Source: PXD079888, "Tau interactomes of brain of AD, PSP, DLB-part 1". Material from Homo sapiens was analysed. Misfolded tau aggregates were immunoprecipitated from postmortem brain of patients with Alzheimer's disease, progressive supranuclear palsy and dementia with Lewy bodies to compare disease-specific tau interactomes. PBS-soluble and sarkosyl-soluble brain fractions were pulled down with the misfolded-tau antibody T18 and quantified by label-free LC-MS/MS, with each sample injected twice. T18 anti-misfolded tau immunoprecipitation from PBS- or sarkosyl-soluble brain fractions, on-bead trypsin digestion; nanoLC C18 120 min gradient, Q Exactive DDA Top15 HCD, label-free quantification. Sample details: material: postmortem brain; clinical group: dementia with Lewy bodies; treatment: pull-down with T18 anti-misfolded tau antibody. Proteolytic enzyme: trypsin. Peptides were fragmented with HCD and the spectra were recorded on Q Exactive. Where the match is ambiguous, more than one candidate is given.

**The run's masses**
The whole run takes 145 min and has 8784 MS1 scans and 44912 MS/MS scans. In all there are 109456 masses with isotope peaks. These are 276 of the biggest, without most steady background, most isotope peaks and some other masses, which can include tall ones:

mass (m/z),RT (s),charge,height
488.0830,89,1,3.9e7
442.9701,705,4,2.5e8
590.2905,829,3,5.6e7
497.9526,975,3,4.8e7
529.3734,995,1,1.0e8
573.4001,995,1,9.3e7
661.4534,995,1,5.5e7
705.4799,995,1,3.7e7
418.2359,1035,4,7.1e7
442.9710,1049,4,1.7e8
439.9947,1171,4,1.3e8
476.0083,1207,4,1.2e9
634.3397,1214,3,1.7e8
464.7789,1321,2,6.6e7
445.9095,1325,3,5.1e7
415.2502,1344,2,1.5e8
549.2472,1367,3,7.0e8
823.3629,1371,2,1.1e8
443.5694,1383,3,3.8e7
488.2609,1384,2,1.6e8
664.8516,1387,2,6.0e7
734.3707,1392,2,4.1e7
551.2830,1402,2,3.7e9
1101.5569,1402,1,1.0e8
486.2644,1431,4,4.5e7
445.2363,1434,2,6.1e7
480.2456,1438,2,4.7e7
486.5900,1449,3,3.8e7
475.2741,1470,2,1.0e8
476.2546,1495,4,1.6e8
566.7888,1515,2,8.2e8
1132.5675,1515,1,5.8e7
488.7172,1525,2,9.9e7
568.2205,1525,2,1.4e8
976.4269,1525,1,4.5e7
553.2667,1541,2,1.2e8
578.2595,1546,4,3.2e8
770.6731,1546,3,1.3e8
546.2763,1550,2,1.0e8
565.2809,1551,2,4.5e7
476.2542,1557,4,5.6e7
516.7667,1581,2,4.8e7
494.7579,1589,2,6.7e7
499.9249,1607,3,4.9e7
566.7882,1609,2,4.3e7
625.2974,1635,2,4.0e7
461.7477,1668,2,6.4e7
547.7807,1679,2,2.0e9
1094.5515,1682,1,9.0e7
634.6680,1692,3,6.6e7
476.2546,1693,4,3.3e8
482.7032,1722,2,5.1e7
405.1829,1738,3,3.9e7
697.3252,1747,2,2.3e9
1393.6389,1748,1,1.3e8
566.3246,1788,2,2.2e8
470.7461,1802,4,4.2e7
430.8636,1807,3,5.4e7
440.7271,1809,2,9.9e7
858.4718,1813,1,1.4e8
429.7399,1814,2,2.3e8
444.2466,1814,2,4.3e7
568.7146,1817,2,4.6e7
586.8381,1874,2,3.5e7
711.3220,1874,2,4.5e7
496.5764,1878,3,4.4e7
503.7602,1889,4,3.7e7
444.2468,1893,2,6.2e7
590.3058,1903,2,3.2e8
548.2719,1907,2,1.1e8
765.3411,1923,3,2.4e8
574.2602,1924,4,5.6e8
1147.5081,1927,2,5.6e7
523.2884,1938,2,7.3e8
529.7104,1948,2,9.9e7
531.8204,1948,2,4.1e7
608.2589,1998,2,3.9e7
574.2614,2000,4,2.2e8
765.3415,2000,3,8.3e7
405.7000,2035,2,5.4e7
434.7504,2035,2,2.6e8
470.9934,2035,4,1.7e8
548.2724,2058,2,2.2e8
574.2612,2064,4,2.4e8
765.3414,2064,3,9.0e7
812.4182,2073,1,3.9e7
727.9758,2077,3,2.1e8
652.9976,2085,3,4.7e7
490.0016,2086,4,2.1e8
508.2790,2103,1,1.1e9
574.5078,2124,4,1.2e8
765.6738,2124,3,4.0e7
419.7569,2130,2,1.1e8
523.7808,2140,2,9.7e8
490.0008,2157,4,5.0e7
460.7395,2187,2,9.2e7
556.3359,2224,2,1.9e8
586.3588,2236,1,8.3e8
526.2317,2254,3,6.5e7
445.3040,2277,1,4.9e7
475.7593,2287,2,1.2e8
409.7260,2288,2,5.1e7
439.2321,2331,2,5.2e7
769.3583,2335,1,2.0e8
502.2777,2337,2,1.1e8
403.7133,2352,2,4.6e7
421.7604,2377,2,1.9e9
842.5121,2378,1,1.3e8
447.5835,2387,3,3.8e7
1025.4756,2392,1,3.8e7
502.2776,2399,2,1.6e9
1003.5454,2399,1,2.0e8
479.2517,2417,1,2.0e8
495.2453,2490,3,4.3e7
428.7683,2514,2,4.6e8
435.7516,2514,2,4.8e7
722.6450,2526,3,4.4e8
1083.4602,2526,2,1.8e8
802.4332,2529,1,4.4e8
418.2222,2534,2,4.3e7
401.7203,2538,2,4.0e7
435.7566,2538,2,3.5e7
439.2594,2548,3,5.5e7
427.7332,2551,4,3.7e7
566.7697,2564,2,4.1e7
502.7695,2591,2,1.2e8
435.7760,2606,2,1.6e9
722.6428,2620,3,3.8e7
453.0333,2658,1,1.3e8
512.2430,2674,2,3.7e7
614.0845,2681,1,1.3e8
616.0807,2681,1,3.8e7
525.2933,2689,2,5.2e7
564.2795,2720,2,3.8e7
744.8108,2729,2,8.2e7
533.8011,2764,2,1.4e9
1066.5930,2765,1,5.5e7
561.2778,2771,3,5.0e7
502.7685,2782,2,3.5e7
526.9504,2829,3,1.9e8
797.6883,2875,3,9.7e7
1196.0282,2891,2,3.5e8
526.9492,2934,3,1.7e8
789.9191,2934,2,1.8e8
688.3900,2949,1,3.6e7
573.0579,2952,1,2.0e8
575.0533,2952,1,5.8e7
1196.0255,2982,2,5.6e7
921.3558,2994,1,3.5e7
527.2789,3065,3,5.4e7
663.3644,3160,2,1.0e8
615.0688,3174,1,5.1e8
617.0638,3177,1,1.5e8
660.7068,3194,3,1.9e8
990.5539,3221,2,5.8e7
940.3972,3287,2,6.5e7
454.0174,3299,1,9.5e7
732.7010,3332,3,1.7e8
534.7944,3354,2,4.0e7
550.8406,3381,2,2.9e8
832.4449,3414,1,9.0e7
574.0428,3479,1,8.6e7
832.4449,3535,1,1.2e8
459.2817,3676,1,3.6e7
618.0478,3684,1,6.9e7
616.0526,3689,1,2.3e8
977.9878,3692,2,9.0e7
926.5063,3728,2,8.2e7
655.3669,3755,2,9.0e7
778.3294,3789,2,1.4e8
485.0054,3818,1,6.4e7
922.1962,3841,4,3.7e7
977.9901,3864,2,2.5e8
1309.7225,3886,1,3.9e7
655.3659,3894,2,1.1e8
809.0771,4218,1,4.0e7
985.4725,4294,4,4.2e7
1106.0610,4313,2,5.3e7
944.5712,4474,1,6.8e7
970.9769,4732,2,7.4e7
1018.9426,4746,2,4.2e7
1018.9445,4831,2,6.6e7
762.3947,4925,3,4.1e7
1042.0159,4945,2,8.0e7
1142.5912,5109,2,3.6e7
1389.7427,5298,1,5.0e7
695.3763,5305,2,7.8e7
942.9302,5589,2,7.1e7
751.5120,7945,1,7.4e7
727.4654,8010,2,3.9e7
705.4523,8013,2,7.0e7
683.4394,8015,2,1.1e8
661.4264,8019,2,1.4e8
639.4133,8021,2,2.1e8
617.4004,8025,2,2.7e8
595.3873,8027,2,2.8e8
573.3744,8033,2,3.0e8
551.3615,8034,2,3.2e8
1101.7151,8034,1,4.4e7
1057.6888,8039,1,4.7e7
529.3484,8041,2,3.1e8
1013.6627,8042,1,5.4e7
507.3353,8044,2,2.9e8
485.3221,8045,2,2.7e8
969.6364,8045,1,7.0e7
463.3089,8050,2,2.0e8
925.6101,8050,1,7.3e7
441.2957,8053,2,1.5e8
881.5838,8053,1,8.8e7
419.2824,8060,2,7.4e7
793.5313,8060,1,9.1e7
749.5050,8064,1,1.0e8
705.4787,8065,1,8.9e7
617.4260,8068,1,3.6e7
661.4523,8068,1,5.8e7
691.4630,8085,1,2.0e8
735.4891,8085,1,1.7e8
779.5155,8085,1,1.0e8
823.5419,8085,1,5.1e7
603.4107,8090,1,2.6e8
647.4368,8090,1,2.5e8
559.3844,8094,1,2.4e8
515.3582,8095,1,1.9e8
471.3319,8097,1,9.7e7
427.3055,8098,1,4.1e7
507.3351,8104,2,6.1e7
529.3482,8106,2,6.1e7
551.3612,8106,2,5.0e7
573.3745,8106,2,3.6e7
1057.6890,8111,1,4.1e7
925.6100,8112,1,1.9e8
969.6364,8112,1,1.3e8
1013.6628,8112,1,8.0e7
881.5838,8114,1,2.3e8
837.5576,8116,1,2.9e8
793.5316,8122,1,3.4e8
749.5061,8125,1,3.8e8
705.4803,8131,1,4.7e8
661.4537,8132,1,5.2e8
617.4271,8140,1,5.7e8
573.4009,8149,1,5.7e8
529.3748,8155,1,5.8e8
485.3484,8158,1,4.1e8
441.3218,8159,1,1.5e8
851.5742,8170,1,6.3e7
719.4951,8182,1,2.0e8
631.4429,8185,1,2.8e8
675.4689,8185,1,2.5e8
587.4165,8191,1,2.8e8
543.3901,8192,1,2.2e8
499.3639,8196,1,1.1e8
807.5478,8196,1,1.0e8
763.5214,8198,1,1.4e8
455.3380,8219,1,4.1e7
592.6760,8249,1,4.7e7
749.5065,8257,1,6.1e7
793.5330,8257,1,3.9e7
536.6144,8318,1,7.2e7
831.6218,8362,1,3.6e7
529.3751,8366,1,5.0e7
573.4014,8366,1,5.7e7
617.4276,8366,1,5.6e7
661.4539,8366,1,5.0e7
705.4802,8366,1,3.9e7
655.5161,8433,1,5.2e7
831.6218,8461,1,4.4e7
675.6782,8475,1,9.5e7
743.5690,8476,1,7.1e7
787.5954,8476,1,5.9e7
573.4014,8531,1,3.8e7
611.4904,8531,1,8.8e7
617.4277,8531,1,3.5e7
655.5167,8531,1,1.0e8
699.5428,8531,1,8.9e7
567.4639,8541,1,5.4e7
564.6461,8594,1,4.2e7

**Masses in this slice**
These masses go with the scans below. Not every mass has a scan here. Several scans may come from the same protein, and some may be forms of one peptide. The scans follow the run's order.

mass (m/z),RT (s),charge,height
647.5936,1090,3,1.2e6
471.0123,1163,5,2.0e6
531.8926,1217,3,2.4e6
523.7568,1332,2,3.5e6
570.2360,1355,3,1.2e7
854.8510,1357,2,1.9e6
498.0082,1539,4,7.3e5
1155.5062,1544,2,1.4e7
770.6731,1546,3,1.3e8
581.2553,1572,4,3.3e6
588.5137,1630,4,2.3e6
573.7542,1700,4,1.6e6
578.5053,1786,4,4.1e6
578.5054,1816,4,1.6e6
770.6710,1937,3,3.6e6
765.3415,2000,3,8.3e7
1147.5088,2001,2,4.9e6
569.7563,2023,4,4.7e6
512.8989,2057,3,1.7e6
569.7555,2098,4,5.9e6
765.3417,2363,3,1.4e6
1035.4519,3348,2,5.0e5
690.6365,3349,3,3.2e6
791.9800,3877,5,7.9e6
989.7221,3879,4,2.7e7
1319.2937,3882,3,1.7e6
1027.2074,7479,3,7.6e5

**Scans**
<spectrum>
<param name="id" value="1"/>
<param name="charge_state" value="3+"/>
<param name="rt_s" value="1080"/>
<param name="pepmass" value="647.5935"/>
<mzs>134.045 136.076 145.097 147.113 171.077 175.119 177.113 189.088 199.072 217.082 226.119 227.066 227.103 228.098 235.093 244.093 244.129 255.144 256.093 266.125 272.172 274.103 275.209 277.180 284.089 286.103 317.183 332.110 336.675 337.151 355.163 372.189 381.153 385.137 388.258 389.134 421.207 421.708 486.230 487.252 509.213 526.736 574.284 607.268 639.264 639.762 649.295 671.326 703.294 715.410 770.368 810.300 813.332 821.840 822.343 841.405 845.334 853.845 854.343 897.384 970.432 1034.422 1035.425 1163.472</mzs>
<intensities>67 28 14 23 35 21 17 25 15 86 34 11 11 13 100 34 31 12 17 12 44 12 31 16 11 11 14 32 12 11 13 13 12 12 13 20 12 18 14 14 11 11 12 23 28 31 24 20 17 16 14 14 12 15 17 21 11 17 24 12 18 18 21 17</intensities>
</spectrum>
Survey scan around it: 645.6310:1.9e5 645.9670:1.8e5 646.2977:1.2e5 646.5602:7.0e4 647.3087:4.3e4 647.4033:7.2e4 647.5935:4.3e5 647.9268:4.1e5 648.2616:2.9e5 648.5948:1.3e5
What each peak is: 235.093 (y(2)) | 217.082 (y(2)-H2O) | 134.045 (y(1)) | 226.119 (b(2)-H2O) | 244.093 (internal DQ) | 332.110 (y(3)-H2O) | 639.762 (b(11)++ isotope) | 244.129 (b(2)) | 136.076 (Imm-Y) | 639.264 (b(11)++) | 854.343 (b(15)++ isotope) | 649.295 (b(6)) | 389.134 (y(4)-H2O) | 256.093 (internal GDT-H2O) | 853.845 (b(15)++) | 703.294 (b(12)++) | 486.230 (b(5)) | 372.189 (b(3)) | 355.163 (b(3)-NH3) | 381.153 (internal HQD) | 266.125 (internal HQ) | 897.384 (b(8)) | 274.103 (internal GDT) | 845.334 (b(15)-NH3++) | 509.213 (b(9)-NH3++) | 227.103 (b(2)-NH3)
Rank 1: KDQGGYTM[Oxidation]HQDQEGDTD
Assignment confidence: 0.99
From: Microtubule-associated protein tau (MAPT, P10636)

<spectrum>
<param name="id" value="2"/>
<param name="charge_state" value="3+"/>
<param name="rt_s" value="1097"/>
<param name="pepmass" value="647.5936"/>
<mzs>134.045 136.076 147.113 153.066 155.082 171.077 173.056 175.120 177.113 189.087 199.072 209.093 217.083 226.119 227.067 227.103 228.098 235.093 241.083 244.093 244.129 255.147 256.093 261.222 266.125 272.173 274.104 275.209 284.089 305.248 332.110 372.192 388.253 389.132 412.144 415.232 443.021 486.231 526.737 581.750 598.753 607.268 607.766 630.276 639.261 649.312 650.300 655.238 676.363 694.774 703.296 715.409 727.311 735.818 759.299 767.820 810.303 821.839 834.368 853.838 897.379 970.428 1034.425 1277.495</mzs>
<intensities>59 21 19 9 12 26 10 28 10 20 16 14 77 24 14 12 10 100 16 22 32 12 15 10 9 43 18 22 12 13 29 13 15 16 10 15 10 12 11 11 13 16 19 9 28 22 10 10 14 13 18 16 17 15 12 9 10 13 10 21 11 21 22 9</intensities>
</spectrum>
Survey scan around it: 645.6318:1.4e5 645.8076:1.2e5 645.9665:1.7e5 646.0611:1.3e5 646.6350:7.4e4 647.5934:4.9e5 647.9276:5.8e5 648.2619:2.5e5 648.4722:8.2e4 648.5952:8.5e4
Same precursor as scan 1 and at about the same time. Shared peaks include scan 1's b(3), b(5), b(8), b(11)++, b(12)++, b(15)++, y(1) and y(2).
What each peak is: 235.093 (y(2)) | 217.083 (y(2)-H2O) | 134.045 (y(1)) | 244.129 (b(2)) | 332.110 (y(3)-H2O) | 639.261 (b(11)++) | 226.119 (b(2)-H2O) | 244.093 (internal DQ) | 1034.425 (b(9)) | 136.076 (Imm-Y) | 853.838 (b(15)++) | 703.296 (b(12)++) | 274.104 (internal GDT) | 389.132 (y(4)-H2O) | 256.093 (internal GDT-H2O) | 372.192 (b(3)) | 694.774 (b(12)-NH3++) | 759.299 (b(13)-NH3++) | 227.103 (b(2)-NH3) | 486.231 (b(5)) | 581.750 (b(10)++) | 897.379 (b(8)) | 173.056 (internal GD) | 767.820 (b(13)++) | 266.125 (internal HQ)
Rank 1: KDQGGYTM[Oxidation]HQDQEGDTD
Assignment confidence: 0.99
From: Microtubule-associated protein tau (MAPT, P10636)

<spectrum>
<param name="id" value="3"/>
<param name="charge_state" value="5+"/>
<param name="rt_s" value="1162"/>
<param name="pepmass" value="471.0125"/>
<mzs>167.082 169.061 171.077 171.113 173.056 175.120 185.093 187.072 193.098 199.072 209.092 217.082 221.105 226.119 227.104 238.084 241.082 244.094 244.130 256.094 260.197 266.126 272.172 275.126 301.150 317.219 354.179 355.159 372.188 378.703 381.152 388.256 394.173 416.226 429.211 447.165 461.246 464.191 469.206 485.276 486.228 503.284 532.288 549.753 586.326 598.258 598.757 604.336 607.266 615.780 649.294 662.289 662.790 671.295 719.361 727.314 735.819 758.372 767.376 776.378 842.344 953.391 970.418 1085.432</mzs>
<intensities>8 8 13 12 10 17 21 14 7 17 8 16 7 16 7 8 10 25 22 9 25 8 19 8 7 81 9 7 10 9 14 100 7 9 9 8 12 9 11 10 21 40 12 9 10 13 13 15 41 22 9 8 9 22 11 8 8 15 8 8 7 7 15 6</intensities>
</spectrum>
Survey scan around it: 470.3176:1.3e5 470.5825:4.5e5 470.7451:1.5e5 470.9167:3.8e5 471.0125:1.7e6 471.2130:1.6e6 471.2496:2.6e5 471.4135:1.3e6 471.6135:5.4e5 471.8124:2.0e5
What each peak is: nothing assigned
Rank 1: no peptide assigned

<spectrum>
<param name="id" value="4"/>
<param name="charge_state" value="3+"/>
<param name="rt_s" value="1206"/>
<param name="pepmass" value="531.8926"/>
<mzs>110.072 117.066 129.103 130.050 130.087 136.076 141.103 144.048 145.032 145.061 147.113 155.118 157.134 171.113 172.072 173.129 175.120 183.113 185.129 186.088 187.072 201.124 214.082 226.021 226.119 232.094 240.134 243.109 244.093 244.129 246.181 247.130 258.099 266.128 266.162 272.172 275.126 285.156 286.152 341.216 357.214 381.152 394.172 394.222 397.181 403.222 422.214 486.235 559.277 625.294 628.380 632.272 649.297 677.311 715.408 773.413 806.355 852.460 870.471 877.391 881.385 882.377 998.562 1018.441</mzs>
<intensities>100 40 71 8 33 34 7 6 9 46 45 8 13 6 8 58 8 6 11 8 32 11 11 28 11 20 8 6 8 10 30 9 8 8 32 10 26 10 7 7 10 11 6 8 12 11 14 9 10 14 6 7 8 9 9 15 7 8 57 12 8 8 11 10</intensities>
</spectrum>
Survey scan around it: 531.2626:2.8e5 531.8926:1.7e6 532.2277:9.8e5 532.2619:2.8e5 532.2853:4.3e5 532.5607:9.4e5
Compared with scan 1, the neutral mass is about 347.10 Da lighter. The peaks in common include that scan's b(2), b(5) and b(6).
What each peak is: 110.072 (Imm-H) | 136.076 (Imm-Y) | 187.072 (y(2)-H2O) | 381.152 (internal HQD) | 226.119 (b(2)-H2O) | 244.129 (b(2)) | 1018.441 (b(9)) | 486.235 (b(5)) | 649.297 (b(6)) | 881.385 (b(8)) | 632.272 (b(6)-NH3) | 243.109 (internal QGG)
Rank 1: KDQGGYTMHQDQEG
Assignment confidence: 0.75
From: Microtubule-associated protein tau (MAPT, P10636), if the peptide is right

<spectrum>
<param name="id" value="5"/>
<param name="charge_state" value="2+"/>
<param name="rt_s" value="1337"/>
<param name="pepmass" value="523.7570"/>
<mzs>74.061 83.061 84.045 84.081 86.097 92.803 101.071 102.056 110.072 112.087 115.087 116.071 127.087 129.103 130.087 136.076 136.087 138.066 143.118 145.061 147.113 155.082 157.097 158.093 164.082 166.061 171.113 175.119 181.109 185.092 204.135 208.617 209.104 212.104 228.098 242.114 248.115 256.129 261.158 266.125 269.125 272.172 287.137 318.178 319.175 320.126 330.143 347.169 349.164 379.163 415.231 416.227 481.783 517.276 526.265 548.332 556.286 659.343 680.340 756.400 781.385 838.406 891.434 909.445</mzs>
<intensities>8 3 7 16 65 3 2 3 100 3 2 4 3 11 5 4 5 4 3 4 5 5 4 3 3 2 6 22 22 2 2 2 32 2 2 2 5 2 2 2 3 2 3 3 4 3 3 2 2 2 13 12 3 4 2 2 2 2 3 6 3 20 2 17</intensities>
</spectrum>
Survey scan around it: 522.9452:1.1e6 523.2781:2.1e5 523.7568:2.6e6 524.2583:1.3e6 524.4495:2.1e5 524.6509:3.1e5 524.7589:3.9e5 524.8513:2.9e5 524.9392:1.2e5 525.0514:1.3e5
What each peak is: 110.072 (Imm-H) | 86.097 (Imm-L/I) | 209.104 (b(2)) | 181.109 (a(2)) | 175.119 (y(1)) | 838.406 (y(8)) | 909.445 (y(9)) | 74.061 (Imm-T) | 171.113 (internal GL) | 248.115 (b(3)-H2O) | 517.276 (y(5)) | 136.076 (Imm-Y) | 158.093 (y(1)-NH3) | 680.340 (y(6)) | 143.118 (internal GL-CO) | 112.087 (Imm-R-NH3) | 781.385 (y(7)) | 330.143 (y(3)-NH3) | 379.163 (internal GTYG) | 266.125 (b(3)) | 349.164 (b(4)-H2O) | 891.434 (y(9)-H2O) | 347.169 (y(3))
Rank 1: HAGTYGLGDR
Assignment confidence: 0.99
From: Microtubule-associated protein tau (MAPT, P10636)

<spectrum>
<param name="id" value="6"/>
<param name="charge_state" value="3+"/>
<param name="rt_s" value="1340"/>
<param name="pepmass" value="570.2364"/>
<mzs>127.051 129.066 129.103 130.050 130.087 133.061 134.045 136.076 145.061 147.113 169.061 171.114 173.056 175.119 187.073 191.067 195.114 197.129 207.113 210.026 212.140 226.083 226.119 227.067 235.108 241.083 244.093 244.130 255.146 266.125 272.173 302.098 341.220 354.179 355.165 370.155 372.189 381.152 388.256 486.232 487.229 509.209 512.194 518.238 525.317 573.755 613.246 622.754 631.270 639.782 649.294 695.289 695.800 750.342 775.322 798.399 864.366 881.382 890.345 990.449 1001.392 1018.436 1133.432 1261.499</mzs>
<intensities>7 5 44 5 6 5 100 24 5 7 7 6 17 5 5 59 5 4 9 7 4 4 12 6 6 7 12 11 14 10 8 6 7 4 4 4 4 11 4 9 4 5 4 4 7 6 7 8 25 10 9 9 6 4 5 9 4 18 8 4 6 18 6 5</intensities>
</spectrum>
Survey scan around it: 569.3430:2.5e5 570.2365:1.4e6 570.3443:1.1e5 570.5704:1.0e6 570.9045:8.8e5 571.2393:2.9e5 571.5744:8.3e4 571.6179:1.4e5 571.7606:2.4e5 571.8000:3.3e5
Against scan 1, this peptide measures about 232.07 Da lighter. Shared peaks include scan 1's b(2), b(3), b(5), b(6) and y(1).
What each peak is: 134.045 (y(1)) | 191.067 (y(2)) | 631.270 (b(11)++) | 136.076 (Imm-Y) | 1018.436 (b(9)) | 881.382 (b(8)) | 173.056 (y(2)-H2O) | 244.093 (internal DQ) | 226.119 (b(2)-H2O) | 244.130 (b(2)) | 381.152 (internal HQD) | 266.125 (internal HQ) | 486.232 (b(5)) | 649.294 (b(6)) | 622.754 (b(11)-NH3++) | 169.061 (internal EG-H2O) | 573.755 (b(10)++) | 302.098 (y(3)-H2O) | 235.108 (b(5)-NH3++) | 187.073 (internal EG) | 509.209 (internal HQDQ) | 750.342 (b(7)) | 512.194 (internal MHQD) | 372.189 (b(3)) | 355.165 (b(3)-NH3) | 990.449 (a(9)) | 864.366 (b(8)-NH3) | 370.155 (internal TMH) | 354.179 (b(3)-H2O)
Rank 1: KDQGGYTMHQDQEGD
Assignment confidence: 0.99
From: Microtubule-associated protein tau (MAPT, P10636)

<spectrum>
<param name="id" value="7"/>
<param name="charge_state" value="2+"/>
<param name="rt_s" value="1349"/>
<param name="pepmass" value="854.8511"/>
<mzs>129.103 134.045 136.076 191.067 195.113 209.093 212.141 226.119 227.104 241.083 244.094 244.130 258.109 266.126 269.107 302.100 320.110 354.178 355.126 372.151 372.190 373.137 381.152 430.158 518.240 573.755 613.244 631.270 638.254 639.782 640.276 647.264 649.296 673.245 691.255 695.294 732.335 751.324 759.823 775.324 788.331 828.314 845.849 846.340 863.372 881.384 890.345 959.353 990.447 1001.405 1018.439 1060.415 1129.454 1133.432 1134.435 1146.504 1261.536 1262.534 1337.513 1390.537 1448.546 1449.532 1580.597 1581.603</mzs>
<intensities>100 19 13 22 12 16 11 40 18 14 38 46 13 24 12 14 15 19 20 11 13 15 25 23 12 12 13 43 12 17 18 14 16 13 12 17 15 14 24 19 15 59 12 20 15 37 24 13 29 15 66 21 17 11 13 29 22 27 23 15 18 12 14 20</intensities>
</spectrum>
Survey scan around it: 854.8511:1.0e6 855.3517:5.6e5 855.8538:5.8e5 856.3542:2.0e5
Same neutral mass as scan 6, at another charge and at about the same time. The peaks in common include that scan's b(3), b(6), b(8), b(9), b(10)++, b(11)++, y(1) and y(2).
What each peak is: 1018.439 (b(9)) | 828.314 (y(7)) | 244.130 (b(2)) | 631.270 (b(11)++) | 226.119 (b(2)-H2O) | 244.094 (internal DQ) | 881.384 (b(8)) | 990.447 (a(9)) | 1146.504 (b(10)) | 1262.534 (b(11) isotope) | 381.152 (internal HQD) | 266.126 (internal HQ) | 759.823 (b(13)++) | 1337.513 (y(12)) | 430.158 (y(4)-H2O) | 1261.536 (b(11)) | 191.067 (y(2)) | 1581.603 (y(14) isotope) | 846.340 (precursor-NH3++) | 355.126 (internal DQE-H2O) | 354.178 (b(3)-H2O) | 134.045 (y(1)) | 227.104 (b(2)-NH3) | 1448.546 (y(13)-NH3) | 695.294 (b(12)++) | 649.296 (b(6)) | 863.372 (b(8)-H2O) | 320.110 (y(3)) | 788.331 (b(14)++) | 732.335 (b(7)-H2O) | 373.137 (internal DQE) | 302.100 (y(3)-H2O) | 1580.597 (y(14)) | 372.190 (b(3)) | 136.076 (Imm-Y) | 673.245 (y(6)-H2O) | 258.109 (internal QE) | 959.353 (y(8)) | 691.255 (y(6)) | 845.849 (precursor-H2O++) | 269.107 (internal MH) | 573.755 (b(10)++) | 372.151 (internal QDQ)
Rank 1: KDQGGYTMHQDQEGD
Assignment confidence: 0.99
From: Microtubule-associated protein tau (MAPT, P10636)

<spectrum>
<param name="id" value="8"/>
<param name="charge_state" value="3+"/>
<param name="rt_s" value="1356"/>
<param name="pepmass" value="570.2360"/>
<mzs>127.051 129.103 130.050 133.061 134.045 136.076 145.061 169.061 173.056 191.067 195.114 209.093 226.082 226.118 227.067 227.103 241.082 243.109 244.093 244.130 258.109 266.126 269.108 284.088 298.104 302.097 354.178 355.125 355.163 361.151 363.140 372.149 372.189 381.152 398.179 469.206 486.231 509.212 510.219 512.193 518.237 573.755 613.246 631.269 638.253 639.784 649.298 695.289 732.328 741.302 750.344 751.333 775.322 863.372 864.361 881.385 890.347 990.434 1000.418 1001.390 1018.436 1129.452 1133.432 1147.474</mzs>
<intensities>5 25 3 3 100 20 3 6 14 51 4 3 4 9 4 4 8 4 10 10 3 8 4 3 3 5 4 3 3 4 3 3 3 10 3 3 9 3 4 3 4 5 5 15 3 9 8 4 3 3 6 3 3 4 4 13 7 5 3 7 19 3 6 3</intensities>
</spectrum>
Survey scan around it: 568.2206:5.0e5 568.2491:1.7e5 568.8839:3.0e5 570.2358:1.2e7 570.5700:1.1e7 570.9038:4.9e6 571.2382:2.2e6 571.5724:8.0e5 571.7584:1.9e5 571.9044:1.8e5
Same precursor as scan 6 and at about the same time. Recurring here: that scan's b(6), b(7), b(8), b(9), b(10)++, b(11)++, y(1) and y(2).
What each peak is: 134.045 (y(1)) | 191.067 (y(2)) | 136.076 (Imm-Y) | 1018.436 (b(9)) | 631.269 (b(11)++) | 173.056 (y(2)-H2O) | 881.385 (b(8)) | 244.093 (internal DQ) | 244.130 (b(2)) | 381.152 (internal HQD) | 226.118 (b(2)-H2O) | 486.231 (b(5)) | 266.126 (internal HQ) | 649.298 (b(6)) | 750.344 (b(7)) | 302.097 (y(3)-H2O) | 573.755 (b(10)++) | 269.108 (internal MH) | 227.103 (b(2)-NH3) | 864.361 (b(8)-NH3) | 863.372 (b(8)-H2O) | 243.109 (internal QGG) | 354.178 (b(3)-H2O) | 512.193 (internal MHQD) | 355.163 (b(3)-NH3) | 372.189 (b(3)) | 509.212 (internal HQDQ) | 469.206 (b(5)-NH3) | 732.328 (b(7)-H2O) | 372.149 (internal QDQ) | 258.109 (internal QE)
Rank 1: KDQGGYTMHQDQEGD
Assignment confidence: 0.99
From: Microtubule-associated protein tau (MAPT, P10636)

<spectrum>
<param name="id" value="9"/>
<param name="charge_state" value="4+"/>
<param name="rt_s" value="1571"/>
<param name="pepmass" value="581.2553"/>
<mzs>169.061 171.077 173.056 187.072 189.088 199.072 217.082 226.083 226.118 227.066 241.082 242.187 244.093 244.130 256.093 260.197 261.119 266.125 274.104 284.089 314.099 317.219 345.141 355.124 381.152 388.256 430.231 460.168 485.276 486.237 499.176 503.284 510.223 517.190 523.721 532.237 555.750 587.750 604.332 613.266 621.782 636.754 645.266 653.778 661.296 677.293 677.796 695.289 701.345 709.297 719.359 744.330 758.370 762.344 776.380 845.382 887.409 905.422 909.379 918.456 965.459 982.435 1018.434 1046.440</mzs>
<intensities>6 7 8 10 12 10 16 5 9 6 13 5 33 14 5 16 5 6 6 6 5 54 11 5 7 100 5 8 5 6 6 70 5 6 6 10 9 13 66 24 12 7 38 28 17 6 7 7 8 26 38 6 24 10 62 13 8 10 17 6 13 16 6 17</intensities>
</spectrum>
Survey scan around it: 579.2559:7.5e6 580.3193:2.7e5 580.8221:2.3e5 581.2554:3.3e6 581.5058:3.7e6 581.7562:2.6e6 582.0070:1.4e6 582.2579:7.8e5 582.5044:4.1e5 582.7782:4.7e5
What each peak is: 388.256 (y(4)) | 503.284 (y(5)) | 604.332 (y(6)) | 776.380 (y(8)) | 317.219 (y(3)) | 719.359 (y(7)) | 645.266 (b(11)++) | 244.093 (internal DQ) | 709.297 (b(12)++) | 758.370 (y(8)-H2O) | 1046.440 (b(9)) | 909.379 (b(8)) | 260.197 (y(2)) | 217.082 (internal DT) | 244.130 (b(2)) | 587.750 (b(10)++) | 189.088 (internal DT-CO) | 345.141 (internal TDAG) | 187.072 (internal EG) | 905.422 (y(9)) | 199.072 (internal DT-H2O) | 226.118 (b(2)-H2O) | 173.056 (internal GD) | 887.409 (y(9)-H2O) | 701.345 (y(7)-H2O) | 636.754 (b(11)-NH3++) | 381.152 (internal HQD) | 169.061 (internal EG-H2O) | 266.125 (internal HQ) | 523.721 (b(9)++) | 486.237 (b(5)) | 274.104 (internal GDT) | 485.276 (y(5)-H2O) | 256.093 (internal GDT-H2O) | 242.187 (y(2)-H2O)
Rank 1: KDQGGYT[Formyl]MHQDQEGDTDAGLK
Assignment confidence: 0.60
Other possibilities: [Formyl]-KDQGGYTMHQDQEGDTDAGLK 0.05
The peaks do not settle the modification site.
From: Microtubule-associated protein tau (MAPT, P10636), if the peptide is right

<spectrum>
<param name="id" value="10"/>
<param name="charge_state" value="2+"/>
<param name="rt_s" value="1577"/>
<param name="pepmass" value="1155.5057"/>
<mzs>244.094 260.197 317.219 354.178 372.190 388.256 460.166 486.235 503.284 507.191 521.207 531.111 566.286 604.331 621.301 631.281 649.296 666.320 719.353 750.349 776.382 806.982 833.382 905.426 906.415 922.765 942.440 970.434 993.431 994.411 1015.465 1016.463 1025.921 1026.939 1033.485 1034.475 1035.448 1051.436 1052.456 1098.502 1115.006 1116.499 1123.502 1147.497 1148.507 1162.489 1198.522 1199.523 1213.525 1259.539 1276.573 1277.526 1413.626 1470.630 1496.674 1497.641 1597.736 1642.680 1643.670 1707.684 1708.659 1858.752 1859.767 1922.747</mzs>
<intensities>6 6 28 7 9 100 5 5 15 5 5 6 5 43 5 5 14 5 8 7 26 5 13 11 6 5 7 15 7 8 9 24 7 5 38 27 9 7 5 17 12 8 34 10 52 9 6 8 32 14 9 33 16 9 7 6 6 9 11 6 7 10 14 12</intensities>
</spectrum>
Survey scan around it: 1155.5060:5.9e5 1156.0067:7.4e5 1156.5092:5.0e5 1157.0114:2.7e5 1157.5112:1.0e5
Compared with scan 2, this peptide measures about 369.24 Da heavier. Recurring here: scan 2's b(3) and b(5). Moved by the same mass: that scan's y(1) to 503.284 (y(5) here), y(2) to 604.331 (y(6) here).
What each peak is: 388.256 (y(4)) | 1148.507 (y(11)) | 604.331 (y(6)) | 1033.485 (y(10)) | 1123.502 (precursor-CH4SO++) | 1277.526 (b(11)) | 1213.525 (b(11)-CH4SO) | 317.219 (y(3)) | 776.382 (y(8)) | 1016.463 (y(10)-NH3) | 1098.502 (b(10)-CH4SO) | 1413.626 (y(13)) | 503.284 (y(5)) | 1259.539 (y(12)-NH3) | 1859.767 (b(17)-CH4SO isotope) | 649.296 (b(6)) | 833.382 (b(8)-CH4SO) | 1922.747 (b(17)) | 905.426 (y(9)) | 1643.670 (b(15)-CH4SO isotope) | 1858.752 (b(17)-CH4SO) | 1276.573 (y(12)) | 1162.489 (b(10)) | 1470.630 (b(13)-CH4SO) | 1642.680 (b(15)-CH4SO) | 372.190 (b(3)) | 1015.465 (y(10)-H2O) | 719.353 (y(7)) | 1496.674 (y(14)-CH4SO) | 354.178 (b(3)-H2O) | 750.349 (b(7)) | 1025.921 (b(19)++) | 244.094 (internal DQ) | 260.197 (y(2)) | 621.301 (a(6)) | 631.281 (b(6)-H2O) | 486.235 (b(5))
Rank 1: KDQGGYTM[Oxidation]HQDQEGDTDAGLK
Assignment confidence: 0.99
From: Microtubule-associated protein tau (MAPT, P10636)

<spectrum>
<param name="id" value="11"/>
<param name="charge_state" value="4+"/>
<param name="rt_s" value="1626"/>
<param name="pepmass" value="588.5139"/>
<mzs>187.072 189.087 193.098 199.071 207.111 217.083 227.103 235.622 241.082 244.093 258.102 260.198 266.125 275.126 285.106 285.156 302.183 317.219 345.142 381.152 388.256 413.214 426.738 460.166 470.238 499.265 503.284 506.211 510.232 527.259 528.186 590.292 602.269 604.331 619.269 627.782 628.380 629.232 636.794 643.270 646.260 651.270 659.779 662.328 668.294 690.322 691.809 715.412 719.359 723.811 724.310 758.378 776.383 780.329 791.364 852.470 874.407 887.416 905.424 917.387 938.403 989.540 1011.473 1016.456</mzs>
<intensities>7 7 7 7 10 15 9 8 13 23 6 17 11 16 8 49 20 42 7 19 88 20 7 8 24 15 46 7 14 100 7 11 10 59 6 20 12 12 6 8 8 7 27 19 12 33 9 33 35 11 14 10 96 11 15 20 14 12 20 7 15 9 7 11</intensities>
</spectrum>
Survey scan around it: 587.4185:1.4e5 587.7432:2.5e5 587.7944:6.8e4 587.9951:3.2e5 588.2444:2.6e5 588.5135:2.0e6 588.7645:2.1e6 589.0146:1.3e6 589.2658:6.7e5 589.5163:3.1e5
What each peak is: 776.383 (y(8)) | 388.256 (y(4)) | 604.331 (y(6)) | 503.284 (y(5)) | 317.219 (y(3)) | 719.359 (y(7)) | 659.779 (b(11)++) | 244.093 (internal DQ) | 905.424 (y(9)) | 381.152 (internal HQD) | 260.198 (y(2)) | 217.083 (internal DT) | 938.403 (b(8)) | 724.310 (b(12)++ isotope) | 887.416 (y(9)-H2O) | 266.125 (internal HQ) | 723.811 (b(12)++) | 1016.456 (y(10)-NH3) | 758.378 (y(8)-H2O) | 602.269 (b(10)++) | 227.103 (b(2)-NH3) | 345.142 (internal TDAG) | 187.072 (internal EG) | 199.071 (internal DT-H2O) | 651.270 (b(11)-NH3++) | 189.087 (internal DT-CO)
Rank 1: KDQGGYTM[Carbamidomethyl]HQDQEGDTDAGLK
Assignment confidence: 0.45
Other possibilities: [Carbamidomethyl]-KDQGGYTMHQDQEGDTDAGLK 0.10; KDQGGYTMH[Carbamidomethyl]QDQEGDTDAGLK 0.05
The peaks do not settle the modification site.
From: Microtubule-associated protein tau (MAPT, P10636), if the peptide is right

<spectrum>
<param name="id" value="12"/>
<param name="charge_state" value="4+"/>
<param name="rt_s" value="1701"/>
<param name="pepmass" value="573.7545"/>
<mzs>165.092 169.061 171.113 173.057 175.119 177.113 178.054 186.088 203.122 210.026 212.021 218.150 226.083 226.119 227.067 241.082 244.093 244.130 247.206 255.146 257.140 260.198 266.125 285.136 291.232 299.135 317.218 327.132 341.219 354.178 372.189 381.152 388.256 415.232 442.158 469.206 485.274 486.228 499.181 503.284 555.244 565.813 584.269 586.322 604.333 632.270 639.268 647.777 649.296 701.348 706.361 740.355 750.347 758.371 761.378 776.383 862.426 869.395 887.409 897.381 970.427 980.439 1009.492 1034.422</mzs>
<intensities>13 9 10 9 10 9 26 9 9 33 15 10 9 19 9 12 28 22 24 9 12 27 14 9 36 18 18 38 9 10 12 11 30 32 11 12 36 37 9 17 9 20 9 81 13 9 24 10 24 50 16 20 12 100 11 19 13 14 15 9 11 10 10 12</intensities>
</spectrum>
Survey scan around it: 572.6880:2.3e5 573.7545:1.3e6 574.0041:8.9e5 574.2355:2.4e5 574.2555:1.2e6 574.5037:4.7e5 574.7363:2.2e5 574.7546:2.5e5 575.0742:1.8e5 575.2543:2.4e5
What each peak is: nothing assigned
Rank 1: not identified

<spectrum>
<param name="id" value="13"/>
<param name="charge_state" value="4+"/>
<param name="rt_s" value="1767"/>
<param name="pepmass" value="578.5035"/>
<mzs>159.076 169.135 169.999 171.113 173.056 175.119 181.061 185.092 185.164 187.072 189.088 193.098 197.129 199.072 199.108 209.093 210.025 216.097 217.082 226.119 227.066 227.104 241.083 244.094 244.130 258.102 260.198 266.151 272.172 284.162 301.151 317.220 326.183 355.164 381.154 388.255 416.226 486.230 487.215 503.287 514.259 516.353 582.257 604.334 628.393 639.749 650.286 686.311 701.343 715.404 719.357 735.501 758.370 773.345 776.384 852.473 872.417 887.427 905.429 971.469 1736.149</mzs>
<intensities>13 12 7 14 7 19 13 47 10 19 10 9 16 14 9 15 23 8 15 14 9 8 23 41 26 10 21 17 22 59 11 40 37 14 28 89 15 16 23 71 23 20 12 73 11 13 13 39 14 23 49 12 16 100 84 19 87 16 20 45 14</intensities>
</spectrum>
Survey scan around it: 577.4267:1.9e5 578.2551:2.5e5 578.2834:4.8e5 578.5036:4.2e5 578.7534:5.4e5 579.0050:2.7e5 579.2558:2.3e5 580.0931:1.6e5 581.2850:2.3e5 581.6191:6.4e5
Relative to scan 10, this peptide measures about 0.99 Da heavier. The peaks in common include that scan's y(2), y(3), y(4), y(5), y(6), y(7), y(8) and y(9). Moved by the same mass: that scan's b(5) to 487.215, b(6) to 650.286.
What each peak is: 388.255 (y(4)) | 776.384 (y(8)) | 604.334 (y(6)) | 503.287 (y(5)) | 719.357 (y(7)) | 244.094 (internal Q[Deamidated]GG) | 317.220 (y(3)) | 381.154 (internal HQD) | 244.130 (b(2)) | 487.215 (b(5)) | 260.198 (y(2)) | 905.429 (y(9)) | 887.427 (y(9)-H2O) | 758.370 (y(8)-H2O) | 701.343 (y(7)-H2O) | 226.119 (b(2)-H2O) | 355.164 (b(3)-H2O) | 639.749 (b(11)++) | 650.286 (b(6)) | 227.104 (b(2)-NH3)
Rank 1: KDQ[Deamidated]GGYTM[Oxidation]HQDQEGDTDAGLK
Assignment confidence: 0.80
Other possibilities: KDQGGYTM[Oxidation]HQ[Deamidated]DQEGDTDAGLK 0.10
The peaks do not settle the modification site.
From: Microtubule-associated protein tau (MAPT, P10636)

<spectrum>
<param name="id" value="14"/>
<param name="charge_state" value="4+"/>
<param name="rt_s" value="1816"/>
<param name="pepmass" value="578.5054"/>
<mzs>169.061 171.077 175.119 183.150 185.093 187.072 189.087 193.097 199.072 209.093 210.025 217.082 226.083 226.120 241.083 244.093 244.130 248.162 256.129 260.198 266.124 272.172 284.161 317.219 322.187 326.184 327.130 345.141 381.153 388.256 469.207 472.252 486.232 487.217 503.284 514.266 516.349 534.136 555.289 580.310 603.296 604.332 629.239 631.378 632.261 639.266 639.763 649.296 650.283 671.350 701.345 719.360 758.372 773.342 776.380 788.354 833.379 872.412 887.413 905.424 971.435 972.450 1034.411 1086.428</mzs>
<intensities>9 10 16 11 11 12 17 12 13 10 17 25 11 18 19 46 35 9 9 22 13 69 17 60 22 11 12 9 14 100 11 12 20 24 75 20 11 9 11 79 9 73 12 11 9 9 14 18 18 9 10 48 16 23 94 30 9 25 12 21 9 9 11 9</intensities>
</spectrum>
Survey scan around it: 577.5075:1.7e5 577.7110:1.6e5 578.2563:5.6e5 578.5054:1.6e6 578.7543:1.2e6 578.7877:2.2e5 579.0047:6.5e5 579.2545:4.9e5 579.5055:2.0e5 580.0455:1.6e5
What each peak is: 388.256 (y(4)) | 776.380 (y(8)) | 503.284 (y(5)) | 604.332 (y(6)) | 317.219 (y(3)) | 719.360 (y(7)) | 244.093 (internal DQ) | 244.130 (b(2)) | 217.082 (internal DT) | 260.198 (y(2)) | 905.424 (y(9)) | 486.232 (b(5)) | 226.120 (b(2)-H2O) | 649.296 (b(6)) | 189.087 (internal DT-CO) | 758.372 (y(8)-H2O) | 639.763 (b(11)++ isotope) | 381.153 (internal HQD) | 199.072 (internal DT-H2O) | 266.124 (internal HQ) | 187.072 (internal EG) | 887.413 (y(9)-H2O) | 701.345 (y(7)-H2O) | 345.141 (internal TDAG) | 639.266 (b(11)++) | 833.379 (b(8)-CH4SO) | 169.061 (internal EG-H2O)
Rank 1: KDQGGYTM[Oxidation]HQDQEGDTDAGLK picked at isotope +1
Assignment confidence: 0.85
From: Microtubule-associated protein tau (MAPT, P10636)

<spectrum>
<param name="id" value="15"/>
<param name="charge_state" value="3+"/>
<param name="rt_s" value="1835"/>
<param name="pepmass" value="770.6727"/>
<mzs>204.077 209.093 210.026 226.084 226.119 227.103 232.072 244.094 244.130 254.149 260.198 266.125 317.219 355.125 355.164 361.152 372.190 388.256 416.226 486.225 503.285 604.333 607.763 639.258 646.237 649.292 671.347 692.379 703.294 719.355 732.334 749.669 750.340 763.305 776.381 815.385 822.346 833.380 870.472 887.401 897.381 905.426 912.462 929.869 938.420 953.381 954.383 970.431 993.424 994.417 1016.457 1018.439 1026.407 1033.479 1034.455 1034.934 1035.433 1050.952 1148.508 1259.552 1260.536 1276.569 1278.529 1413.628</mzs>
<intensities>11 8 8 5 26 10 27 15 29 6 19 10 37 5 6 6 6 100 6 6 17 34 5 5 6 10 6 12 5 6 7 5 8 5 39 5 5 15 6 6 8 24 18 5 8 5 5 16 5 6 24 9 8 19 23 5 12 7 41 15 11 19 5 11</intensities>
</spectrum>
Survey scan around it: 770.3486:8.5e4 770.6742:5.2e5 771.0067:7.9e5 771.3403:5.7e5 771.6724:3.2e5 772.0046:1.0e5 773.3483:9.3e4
The same neutral mass as scan 10, in a different charge state, but 4 min later. The peaks in common include scan 10's y(6), y(7), y(8), y(9), y(10), y(11), y(12) and y(13).
What each peak is: 388.256 (y(4)) | 1148.508 (y(11)) | 776.381 (y(8)) | 317.219 (y(3)) | 604.333 (y(6)) | 244.130 (b(2)) | 226.119 (b(2)-H2O) | 1016.457 (y(10)-NH3) | 905.426 (y(9)) | 1033.479 (y(10)) | 260.198 (y(2)) | 1276.569 (y(12)) | 503.285 (y(5)) | 1259.552 (y(12)-NH3) | 244.094 (internal DQ) | 833.380 (b(8)-CH4SO) | 1413.628 (y(13)) | 649.292 (b(6)) | 227.103 (b(2)-NH3) | 266.125 (internal HQ) | 897.381 (b(8)) | 750.340 (b(7)) | 732.334 (b(7)-H2O) | 719.355 (y(7)) | 355.164 (b(3)-NH3) | 887.401 (y(9)-H2O) | 372.190 (b(3)) | 486.225 (b(5)) | 822.346 (y(15)-H2O++) | 703.294 (b(12)++) | 639.258 (b(11)++)
Rank 1: KDQGGYTM[Oxidation]HQDQEGDTDAGLK
Assignment confidence: 0.99
From: Microtubule-associated protein tau (MAPT, P10636)

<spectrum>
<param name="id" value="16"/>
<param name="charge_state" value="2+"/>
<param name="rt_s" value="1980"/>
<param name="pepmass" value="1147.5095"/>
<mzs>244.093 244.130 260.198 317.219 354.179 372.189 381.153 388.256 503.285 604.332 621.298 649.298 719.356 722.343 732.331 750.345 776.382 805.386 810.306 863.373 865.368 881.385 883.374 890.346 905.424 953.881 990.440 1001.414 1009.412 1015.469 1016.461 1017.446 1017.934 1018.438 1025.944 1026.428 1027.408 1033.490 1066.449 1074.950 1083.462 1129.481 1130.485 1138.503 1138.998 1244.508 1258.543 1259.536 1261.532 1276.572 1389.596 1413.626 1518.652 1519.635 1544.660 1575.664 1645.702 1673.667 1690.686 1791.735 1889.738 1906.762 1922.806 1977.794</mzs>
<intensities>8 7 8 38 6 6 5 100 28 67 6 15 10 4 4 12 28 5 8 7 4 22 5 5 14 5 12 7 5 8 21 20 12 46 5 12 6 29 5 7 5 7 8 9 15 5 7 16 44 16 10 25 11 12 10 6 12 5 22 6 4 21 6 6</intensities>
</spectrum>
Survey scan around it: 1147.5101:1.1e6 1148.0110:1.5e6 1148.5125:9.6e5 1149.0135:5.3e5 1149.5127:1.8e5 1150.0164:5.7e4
Compared with scan 15, the neutral mass is about 15.99 Da lighter. The peaks in common include that scan's y(5), y(6), y(7), y(8), y(9), y(10), y(12) and y(13). Shifted by that mass: that scan's b(8) to 881.385.
What each peak is: 388.256 (y(4)) | 604.332 (y(6)) | 1018.438 (b(9)) | 1261.532 (b(11)) | 317.219 (y(3)) | 1033.490 (y(10)) | 503.285 (y(5)) | 776.382 (y(8)) | 1413.626 (y(13)) | 1690.686 (b(15)) | 881.385 (b(8)) | 1906.762 (b(17)) | 1016.461 (y(10)-NH3) | 1259.536 (y(12)-NH3) | 1276.572 (y(12)) | 1138.998 (precursor-NH3++) | 649.298 (b(6)) | 905.424 (y(9)) | 750.345 (b(7)) | 1645.702 (y(15)) | 719.356 (y(7)) | 1389.596 (b(12)) | 1544.660 (y(14)) | 1138.503 (precursor-H2O++) | 1015.469 (y(10)-H2O) | 244.093 (internal DQ) | 1130.485 (b(10)-NH3 isotope) | 260.198 (y(2)) | 1001.414 (b(9)-NH3) | 244.130 (b(2)) | 1074.950 (y(20)-NH3++) | 1129.481 (b(10)-NH3) | 863.373 (b(8)-H2O) | 1977.794 (b(18)) | 1575.664 (b(14)) | 354.179 (b(3)-H2O) | 1791.735 (b(16)) | 372.189 (b(3)) | 621.298 (a(6)) | 1922.806 (y(18)) | 1244.508 (b(11)-NH3) | 1673.667 (b(15)-NH3) | 1025.944 (y(19)++) | 1083.462 (y(20)++) | 953.881 (b(17)++) | 381.153 (internal HQD) | 1889.738 (b(17)-NH3) | 732.331 (b(7)-H2O)
Rank 1: KDQGGYTMHQDQEGDTDAGLK
Assignment confidence: 0.99
From: Microtubule-associated protein tau (MAPT, P10636)

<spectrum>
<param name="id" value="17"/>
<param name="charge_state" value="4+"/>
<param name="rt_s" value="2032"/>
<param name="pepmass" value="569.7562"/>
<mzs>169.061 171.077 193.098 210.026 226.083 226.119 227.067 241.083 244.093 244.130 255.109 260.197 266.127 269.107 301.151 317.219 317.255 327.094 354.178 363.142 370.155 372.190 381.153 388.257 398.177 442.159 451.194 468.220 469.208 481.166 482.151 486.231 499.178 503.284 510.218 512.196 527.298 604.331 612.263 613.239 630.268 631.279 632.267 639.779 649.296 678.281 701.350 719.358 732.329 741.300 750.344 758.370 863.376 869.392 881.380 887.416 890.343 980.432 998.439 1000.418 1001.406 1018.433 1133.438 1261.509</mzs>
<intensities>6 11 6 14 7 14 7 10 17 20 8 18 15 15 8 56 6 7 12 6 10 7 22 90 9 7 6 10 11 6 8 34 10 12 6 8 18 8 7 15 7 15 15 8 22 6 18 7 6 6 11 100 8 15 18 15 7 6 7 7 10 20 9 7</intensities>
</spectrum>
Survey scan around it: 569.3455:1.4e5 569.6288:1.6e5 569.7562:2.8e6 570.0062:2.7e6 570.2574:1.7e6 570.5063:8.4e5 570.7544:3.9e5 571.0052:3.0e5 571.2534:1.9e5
Against scan 16, this peptide measures about 18.01 Da lighter. The peaks in common include scan 16's b(7), b(8), b(9), y(2), y(3), y(4), y(5) and y(6). Moved by the same mass: scan 16's y(7) to 701.350, y(8) to 758.370, y(9) to 887.416.
What each peak is: 758.370 (y(8)) | 388.257 (y(4)) | 317.219 (y(3)) | 486.231 (b(5)) | 649.296 (b(6)) | 381.153 (internal HQD) | 244.130 (b(2)) | 1018.433 (b(9)) | 701.350 (y(7)) | 881.380 (b(8)) | 260.197 (y(2)) | 244.093 (internal DQ) | 269.107 (internal MH) | 266.127 (internal HQ) | 887.416 (y(9)) | 869.392 (y(9)-H2O) | 632.267 (b(6)-NH3) | 226.119 (b(2)-H2O) | 503.284 (y(5)) | 354.178 (b(3)-H2O) | 750.344 (b(7)) | 469.208 (b(5)-NH3) | 370.155 (internal TMH) | 468.220 (b(5)-H2O) | 1001.406 (b(9)-NH3) | 604.331 (y(6)) | 512.196 (internal MHQD) | 863.376 (b(8)-H2O) | 998.439 (y(10)-NH3) | 372.190 (b(3)) | 732.329 (b(7)-H2O)
Rank 1: KDQGGYTMHQDQEGD[Dehydrated]TDAGLK
Assignment confidence: 0.80
From: Microtubule-associated protein tau (MAPT, P10636), if the peptide is right

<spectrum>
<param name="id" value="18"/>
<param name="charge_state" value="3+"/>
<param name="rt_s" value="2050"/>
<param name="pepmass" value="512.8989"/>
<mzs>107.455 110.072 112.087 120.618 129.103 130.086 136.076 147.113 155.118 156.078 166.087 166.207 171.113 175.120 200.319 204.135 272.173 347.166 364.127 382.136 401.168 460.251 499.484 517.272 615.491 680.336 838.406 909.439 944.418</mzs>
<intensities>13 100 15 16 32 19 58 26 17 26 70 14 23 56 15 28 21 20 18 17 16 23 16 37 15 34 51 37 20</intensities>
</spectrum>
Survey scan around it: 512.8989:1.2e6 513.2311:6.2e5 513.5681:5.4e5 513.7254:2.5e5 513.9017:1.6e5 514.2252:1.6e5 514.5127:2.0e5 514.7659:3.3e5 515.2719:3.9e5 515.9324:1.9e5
Compared with scan 5, this peptide measures about 490.18 Da heavier. The peaks in common include scan 5's y(1), y(3), y(5), y(6), y(8) and y(9).
What each peak is: 110.072 (Imm-H) | 136.076 (Imm-Y) | 175.120 (y(1)) | 838.406 (y(8)) | 517.272 (y(5)) | 909.439 (y(9)) | 680.336 (y(6)) | 171.113 (internal GL) | 460.251 (y(4)) | 347.166 (y(3)) | 364.127 (internal EDH-H2O) | 382.136 (internal EDH) | 112.087 (Imm-R-NH3)
Rank 1: VM[Oxidation]EDHAGTYGLGDR
Assignment confidence: 0.98
From: Microtubule-associated protein tau (MAPT, P10636)

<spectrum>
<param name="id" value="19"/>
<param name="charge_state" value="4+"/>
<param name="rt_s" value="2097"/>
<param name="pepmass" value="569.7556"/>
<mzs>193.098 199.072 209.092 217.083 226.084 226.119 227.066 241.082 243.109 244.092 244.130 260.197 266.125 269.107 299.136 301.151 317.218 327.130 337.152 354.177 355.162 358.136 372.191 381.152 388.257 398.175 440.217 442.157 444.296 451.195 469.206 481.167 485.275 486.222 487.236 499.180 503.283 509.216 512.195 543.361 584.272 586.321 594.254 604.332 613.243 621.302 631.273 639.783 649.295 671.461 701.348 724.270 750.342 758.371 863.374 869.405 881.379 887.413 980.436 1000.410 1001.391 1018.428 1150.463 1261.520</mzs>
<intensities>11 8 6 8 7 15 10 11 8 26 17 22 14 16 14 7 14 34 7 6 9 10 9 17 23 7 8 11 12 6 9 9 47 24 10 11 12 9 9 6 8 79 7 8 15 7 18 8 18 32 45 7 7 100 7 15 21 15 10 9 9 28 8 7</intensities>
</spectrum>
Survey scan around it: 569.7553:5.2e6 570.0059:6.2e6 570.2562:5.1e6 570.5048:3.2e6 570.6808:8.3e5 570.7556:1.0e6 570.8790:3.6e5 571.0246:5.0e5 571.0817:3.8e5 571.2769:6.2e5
What each peak is: nothing assigned
Rank 1: none found

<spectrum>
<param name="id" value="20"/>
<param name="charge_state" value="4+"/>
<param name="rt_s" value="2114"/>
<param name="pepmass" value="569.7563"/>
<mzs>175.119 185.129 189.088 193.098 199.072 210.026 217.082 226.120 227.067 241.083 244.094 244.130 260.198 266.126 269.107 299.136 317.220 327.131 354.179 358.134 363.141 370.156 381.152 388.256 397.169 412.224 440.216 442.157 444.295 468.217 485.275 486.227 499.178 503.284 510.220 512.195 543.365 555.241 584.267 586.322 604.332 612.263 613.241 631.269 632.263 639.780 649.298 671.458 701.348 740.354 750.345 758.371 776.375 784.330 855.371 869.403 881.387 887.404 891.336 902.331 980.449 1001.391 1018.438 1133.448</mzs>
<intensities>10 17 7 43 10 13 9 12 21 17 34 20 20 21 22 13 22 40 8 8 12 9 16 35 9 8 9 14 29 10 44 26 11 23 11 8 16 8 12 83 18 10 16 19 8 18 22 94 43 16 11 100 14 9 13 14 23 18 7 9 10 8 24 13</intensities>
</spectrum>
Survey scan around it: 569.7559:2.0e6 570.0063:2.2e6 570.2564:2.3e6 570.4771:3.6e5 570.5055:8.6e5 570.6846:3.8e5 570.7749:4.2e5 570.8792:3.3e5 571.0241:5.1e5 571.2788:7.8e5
What each peak is: nothing assigned
Rank 1: not identified

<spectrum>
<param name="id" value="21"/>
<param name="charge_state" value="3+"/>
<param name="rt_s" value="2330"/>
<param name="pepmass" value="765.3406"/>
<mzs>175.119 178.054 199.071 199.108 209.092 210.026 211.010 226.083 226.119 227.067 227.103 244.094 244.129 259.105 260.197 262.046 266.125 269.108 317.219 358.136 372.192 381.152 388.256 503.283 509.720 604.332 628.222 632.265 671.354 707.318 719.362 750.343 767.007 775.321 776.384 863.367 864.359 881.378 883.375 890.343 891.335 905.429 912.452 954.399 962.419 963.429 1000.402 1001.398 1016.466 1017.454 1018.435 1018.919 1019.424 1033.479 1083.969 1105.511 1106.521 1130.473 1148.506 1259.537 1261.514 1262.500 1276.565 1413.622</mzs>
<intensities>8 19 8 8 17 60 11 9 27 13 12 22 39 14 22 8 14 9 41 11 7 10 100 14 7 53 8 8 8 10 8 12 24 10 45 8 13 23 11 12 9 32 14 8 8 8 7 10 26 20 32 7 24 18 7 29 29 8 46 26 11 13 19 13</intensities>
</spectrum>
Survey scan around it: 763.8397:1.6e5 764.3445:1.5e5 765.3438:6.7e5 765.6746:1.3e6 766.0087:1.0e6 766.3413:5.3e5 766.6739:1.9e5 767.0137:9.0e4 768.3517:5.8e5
The same neutral mass as scan 16, at another charge, but 6 min later. The peaks in common include that scan's y(5), y(6), y(7), y(8), y(9), y(10), y(12) and y(13).
What each peak is: 388.256 (y(4)) | 604.332 (y(6)) | 1148.506 (y(11)) | 776.384 (y(8)) | 317.219 (y(3)) | 244.129 (b(2)) | 905.429 (y(9)) | 1018.435 (b(9)) | 226.119 (b(2)-H2O) | 1259.537 (y(12)-NH3) | 1016.466 (y(10)-NH3) | 881.378 (b(8)) | 260.197 (y(2)) | 244.094 (internal DQ) | 1276.565 (y(12)) | 1033.479 (y(10)) | 266.125 (internal HQ) | 503.283 (y(5)) | 1413.622 (y(13)) | 864.359 (b(8)-NH3) | 750.343 (b(7)) | 227.103 (b(2)-NH3) | 1261.514 (b(11)) | 358.136 (internal DQGG) | 381.152 (internal HQD) | 707.318 (y(13)++) | 269.108 (internal MH) | 719.362 (y(7)) | 632.265 (b(6)-NH3) | 863.367 (b(8)-H2O) | 372.192 (b(3)) | 509.720 (b(9)++)
Rank 1: KDQGGYTMHQDQEGDTDAGLK
Assignment confidence: 0.99
From: Microtubule-associated protein tau (MAPT, P10636)

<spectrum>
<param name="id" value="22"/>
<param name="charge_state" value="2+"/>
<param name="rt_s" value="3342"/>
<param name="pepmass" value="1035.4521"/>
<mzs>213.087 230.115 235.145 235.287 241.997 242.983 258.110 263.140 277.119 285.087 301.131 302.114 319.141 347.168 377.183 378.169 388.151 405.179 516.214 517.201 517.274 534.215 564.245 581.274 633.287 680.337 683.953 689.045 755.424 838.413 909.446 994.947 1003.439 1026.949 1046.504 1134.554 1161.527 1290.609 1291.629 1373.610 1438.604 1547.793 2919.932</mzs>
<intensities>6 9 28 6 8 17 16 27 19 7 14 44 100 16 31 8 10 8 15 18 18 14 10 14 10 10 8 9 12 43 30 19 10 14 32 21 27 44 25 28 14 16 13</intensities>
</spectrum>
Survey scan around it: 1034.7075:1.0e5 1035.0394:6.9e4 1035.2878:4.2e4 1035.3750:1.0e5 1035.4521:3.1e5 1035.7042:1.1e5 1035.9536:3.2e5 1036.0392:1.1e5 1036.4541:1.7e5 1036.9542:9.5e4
Against scan 18, the neutral mass is about 533.21 Da heavier. The peaks in common include that scan's y(3), y(5), y(6), y(8) and y(9).
What each peak is: 838.413 (y(8)) | 1046.504 (y(10)) | 377.183 (a(3)) | 909.446 (y(9)) | 1373.610 (y(13)-CH4SO) | 1161.527 (y(11)) | 517.274 (y(5)) | 517.201 (b(4)-NH3) | 347.168 (y(3)) | 258.110 (b(2)) | 516.214 (b(4)-H2O) | 1026.949 (precursor-NH3++) | 581.274 (y(11)++) | 534.215 (b(4)) | 680.337 (y(6)) | 633.287 (b(5)) | 388.151 (b(3)-NH3) | 230.115 (a(2)) | 405.179 (b(3))
Rank 1: QEFEVM[Oxidation]EDHAGTYGLGDR
Assignment confidence: 0.99
From: Microtubule-associated protein tau (MAPT, P10636)

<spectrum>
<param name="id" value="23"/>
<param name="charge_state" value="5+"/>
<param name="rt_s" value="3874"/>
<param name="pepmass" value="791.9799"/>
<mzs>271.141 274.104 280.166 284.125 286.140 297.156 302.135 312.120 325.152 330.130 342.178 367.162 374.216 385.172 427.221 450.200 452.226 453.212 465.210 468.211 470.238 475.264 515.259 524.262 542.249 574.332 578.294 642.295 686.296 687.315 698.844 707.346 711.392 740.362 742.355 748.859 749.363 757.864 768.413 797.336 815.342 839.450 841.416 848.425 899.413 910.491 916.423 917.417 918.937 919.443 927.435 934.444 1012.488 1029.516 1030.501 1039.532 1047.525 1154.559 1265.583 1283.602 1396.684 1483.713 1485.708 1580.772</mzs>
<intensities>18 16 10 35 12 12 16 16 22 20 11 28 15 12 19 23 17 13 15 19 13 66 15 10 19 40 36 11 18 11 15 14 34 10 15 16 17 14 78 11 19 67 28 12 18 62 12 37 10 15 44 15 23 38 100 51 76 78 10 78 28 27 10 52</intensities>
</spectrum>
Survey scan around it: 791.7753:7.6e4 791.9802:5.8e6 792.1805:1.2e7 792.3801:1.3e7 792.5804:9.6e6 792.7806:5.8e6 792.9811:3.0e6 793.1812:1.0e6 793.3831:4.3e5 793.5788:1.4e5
What each peak is: 1030.501 (b(10)-NH3) | 768.413 (y(7)) | 1283.602 (y(12)) | 1154.559 (y(11)) | 1047.525 (b(10)) | 839.450 (y(8)) | 475.264 (y(4)) | 910.491 (y(9)) | 1580.772 (y(15)) | 1039.532 (y(10)) | 927.435 (y(18)++) | 574.332 (y(5)) | 1029.516 (b(10)-H2O) | 917.417 (b(9)-NH3) | 578.294 (internal PHTEI) | 284.125 (internal PEG) | 711.392 (y(6)) | 1396.684 (y(13)) | 841.416 (y(16)++) | 1483.713 (y(14)) | 1012.488 (y(20)++) | 325.152 (b(4)-NH3) | 330.130 (internal AEE) | 427.221 (internal PSLE) | 542.249 (internal PSLED) | 271.141 (b(3)) | 452.226 (b(5)-H2O) | 302.135 (internal TAE) | 312.120 (internal AEE-H2O) | 274.104 (internal GDT) | 698.844 (y(13)++) | 515.259 (b(10)-H2O++) | 374.216 (y(3)) | 934.444 (b(9)) | 465.210 (internal PHTE) | 707.346 (b(14)-H2O++) | 757.864 (b(15)-H2O++) | 453.212 (b(5)-NH3) | 470.238 (b(5)) | 916.423 (b(9)-H2O) | 297.156 (internal AQP) | 385.172 (internal PEGT) | 286.140 (internal IGD) | 342.178 (b(4)) | 1265.583 (y(12)-H2O) | 524.262 (b(10)++)
Rank 1: QAAAQPHTEIPEGTTAEEAGIGDTPSLEDEAAGHVTQAR
Assignment confidence: 0.99
From: a variant or close relative of Microtubule-associated protein tau (MAPT, P10636)

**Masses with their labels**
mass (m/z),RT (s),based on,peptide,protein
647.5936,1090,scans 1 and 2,KDQGGYTM[Oxidation]HQDQEGDTD,MAPT
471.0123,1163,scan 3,not assigned,-
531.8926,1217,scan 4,KDQGGYTMHQDQEG (uncertain),"MAPT, if the peptide is right"
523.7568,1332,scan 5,HAGTYGLGDR,MAPT
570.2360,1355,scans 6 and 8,KDQGGYTMHQDQEGD,MAPT
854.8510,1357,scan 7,KDQGGYTMHQDQEGD,MAPT
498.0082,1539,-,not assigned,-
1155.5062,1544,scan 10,KDQGGYTM[Oxidation]HQDQEGDTDAGLK,MAPT
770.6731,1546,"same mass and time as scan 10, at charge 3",KDQGGYTM[Oxidation]HQDQEGDTDAGLK,MAPT
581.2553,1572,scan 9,KDQGGYT[Formyl]MHQDQEGDTDAGLK (uncertain),"MAPT, if the peptide is right"
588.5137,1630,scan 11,KDQGGYTM[Carbamidomethyl]HQDQEGDTDAGLK (only a guess),"MAPT, if the peptide is right"
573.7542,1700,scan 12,not assigned,-
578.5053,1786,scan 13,KDQ[Deamidated]GGYTM[Oxidation]HQDQEGDTDAGLK (site uncertain),MAPT
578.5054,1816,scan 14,KDQGGYTM[Oxidation]HQDQEGDTDAGLK picked at isotope +1,MAPT
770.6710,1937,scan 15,KDQGGYTM[Oxidation]HQDQEGDTDAGLK,MAPT
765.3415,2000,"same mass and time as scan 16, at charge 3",KDQGGYTMHQDQEGDTDAGLK,MAPT
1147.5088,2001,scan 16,KDQGGYTMHQDQEGDTDAGLK,MAPT
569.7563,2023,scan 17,KDQGGYTMHQDQEGD[Dehydrated]TDAGLK (uncertain),"MAPT, if the peptide is right"
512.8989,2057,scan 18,VM[Oxidation]EDHAGTYGLGDR,MAPT
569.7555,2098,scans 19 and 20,not assigned,-
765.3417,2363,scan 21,KDQGGYTMHQDQEGDTDAGLK,MAPT
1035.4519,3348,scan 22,QEFEVM[Oxidation]EDHAGTYGLGDR,MAPT
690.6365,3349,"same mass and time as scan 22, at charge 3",QEFEVM[Oxidation]EDHAGTYGLGDR,MAPT
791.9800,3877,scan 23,QAAAQPHTEIPEGTTAEEAGIGDTPSLEDEAAGHVTQAR,a variant or close relative of MAPT
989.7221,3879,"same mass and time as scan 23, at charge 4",QAAAQPHTEIPEGTTAEEAGIGDTPSLEDEAAGHVTQAR,a variant or close relative of MAPT
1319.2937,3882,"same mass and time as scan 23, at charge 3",QAAAQPHTEIPEGTTAEEAGIGDTPSLEDEAAGHVTQAR,a variant or close relative of MAPT
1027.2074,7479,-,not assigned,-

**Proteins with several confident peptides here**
- Scans 1, 2, 5, 6, 7, 8, 10, 13, 14, 15, 16, 18, 21, 22 and 23: 7 peptides of Microtubule-associated protein tau (MAPT, P10636) or of its close relatives. Scans 4, 9, 11 and 17 may belong here too.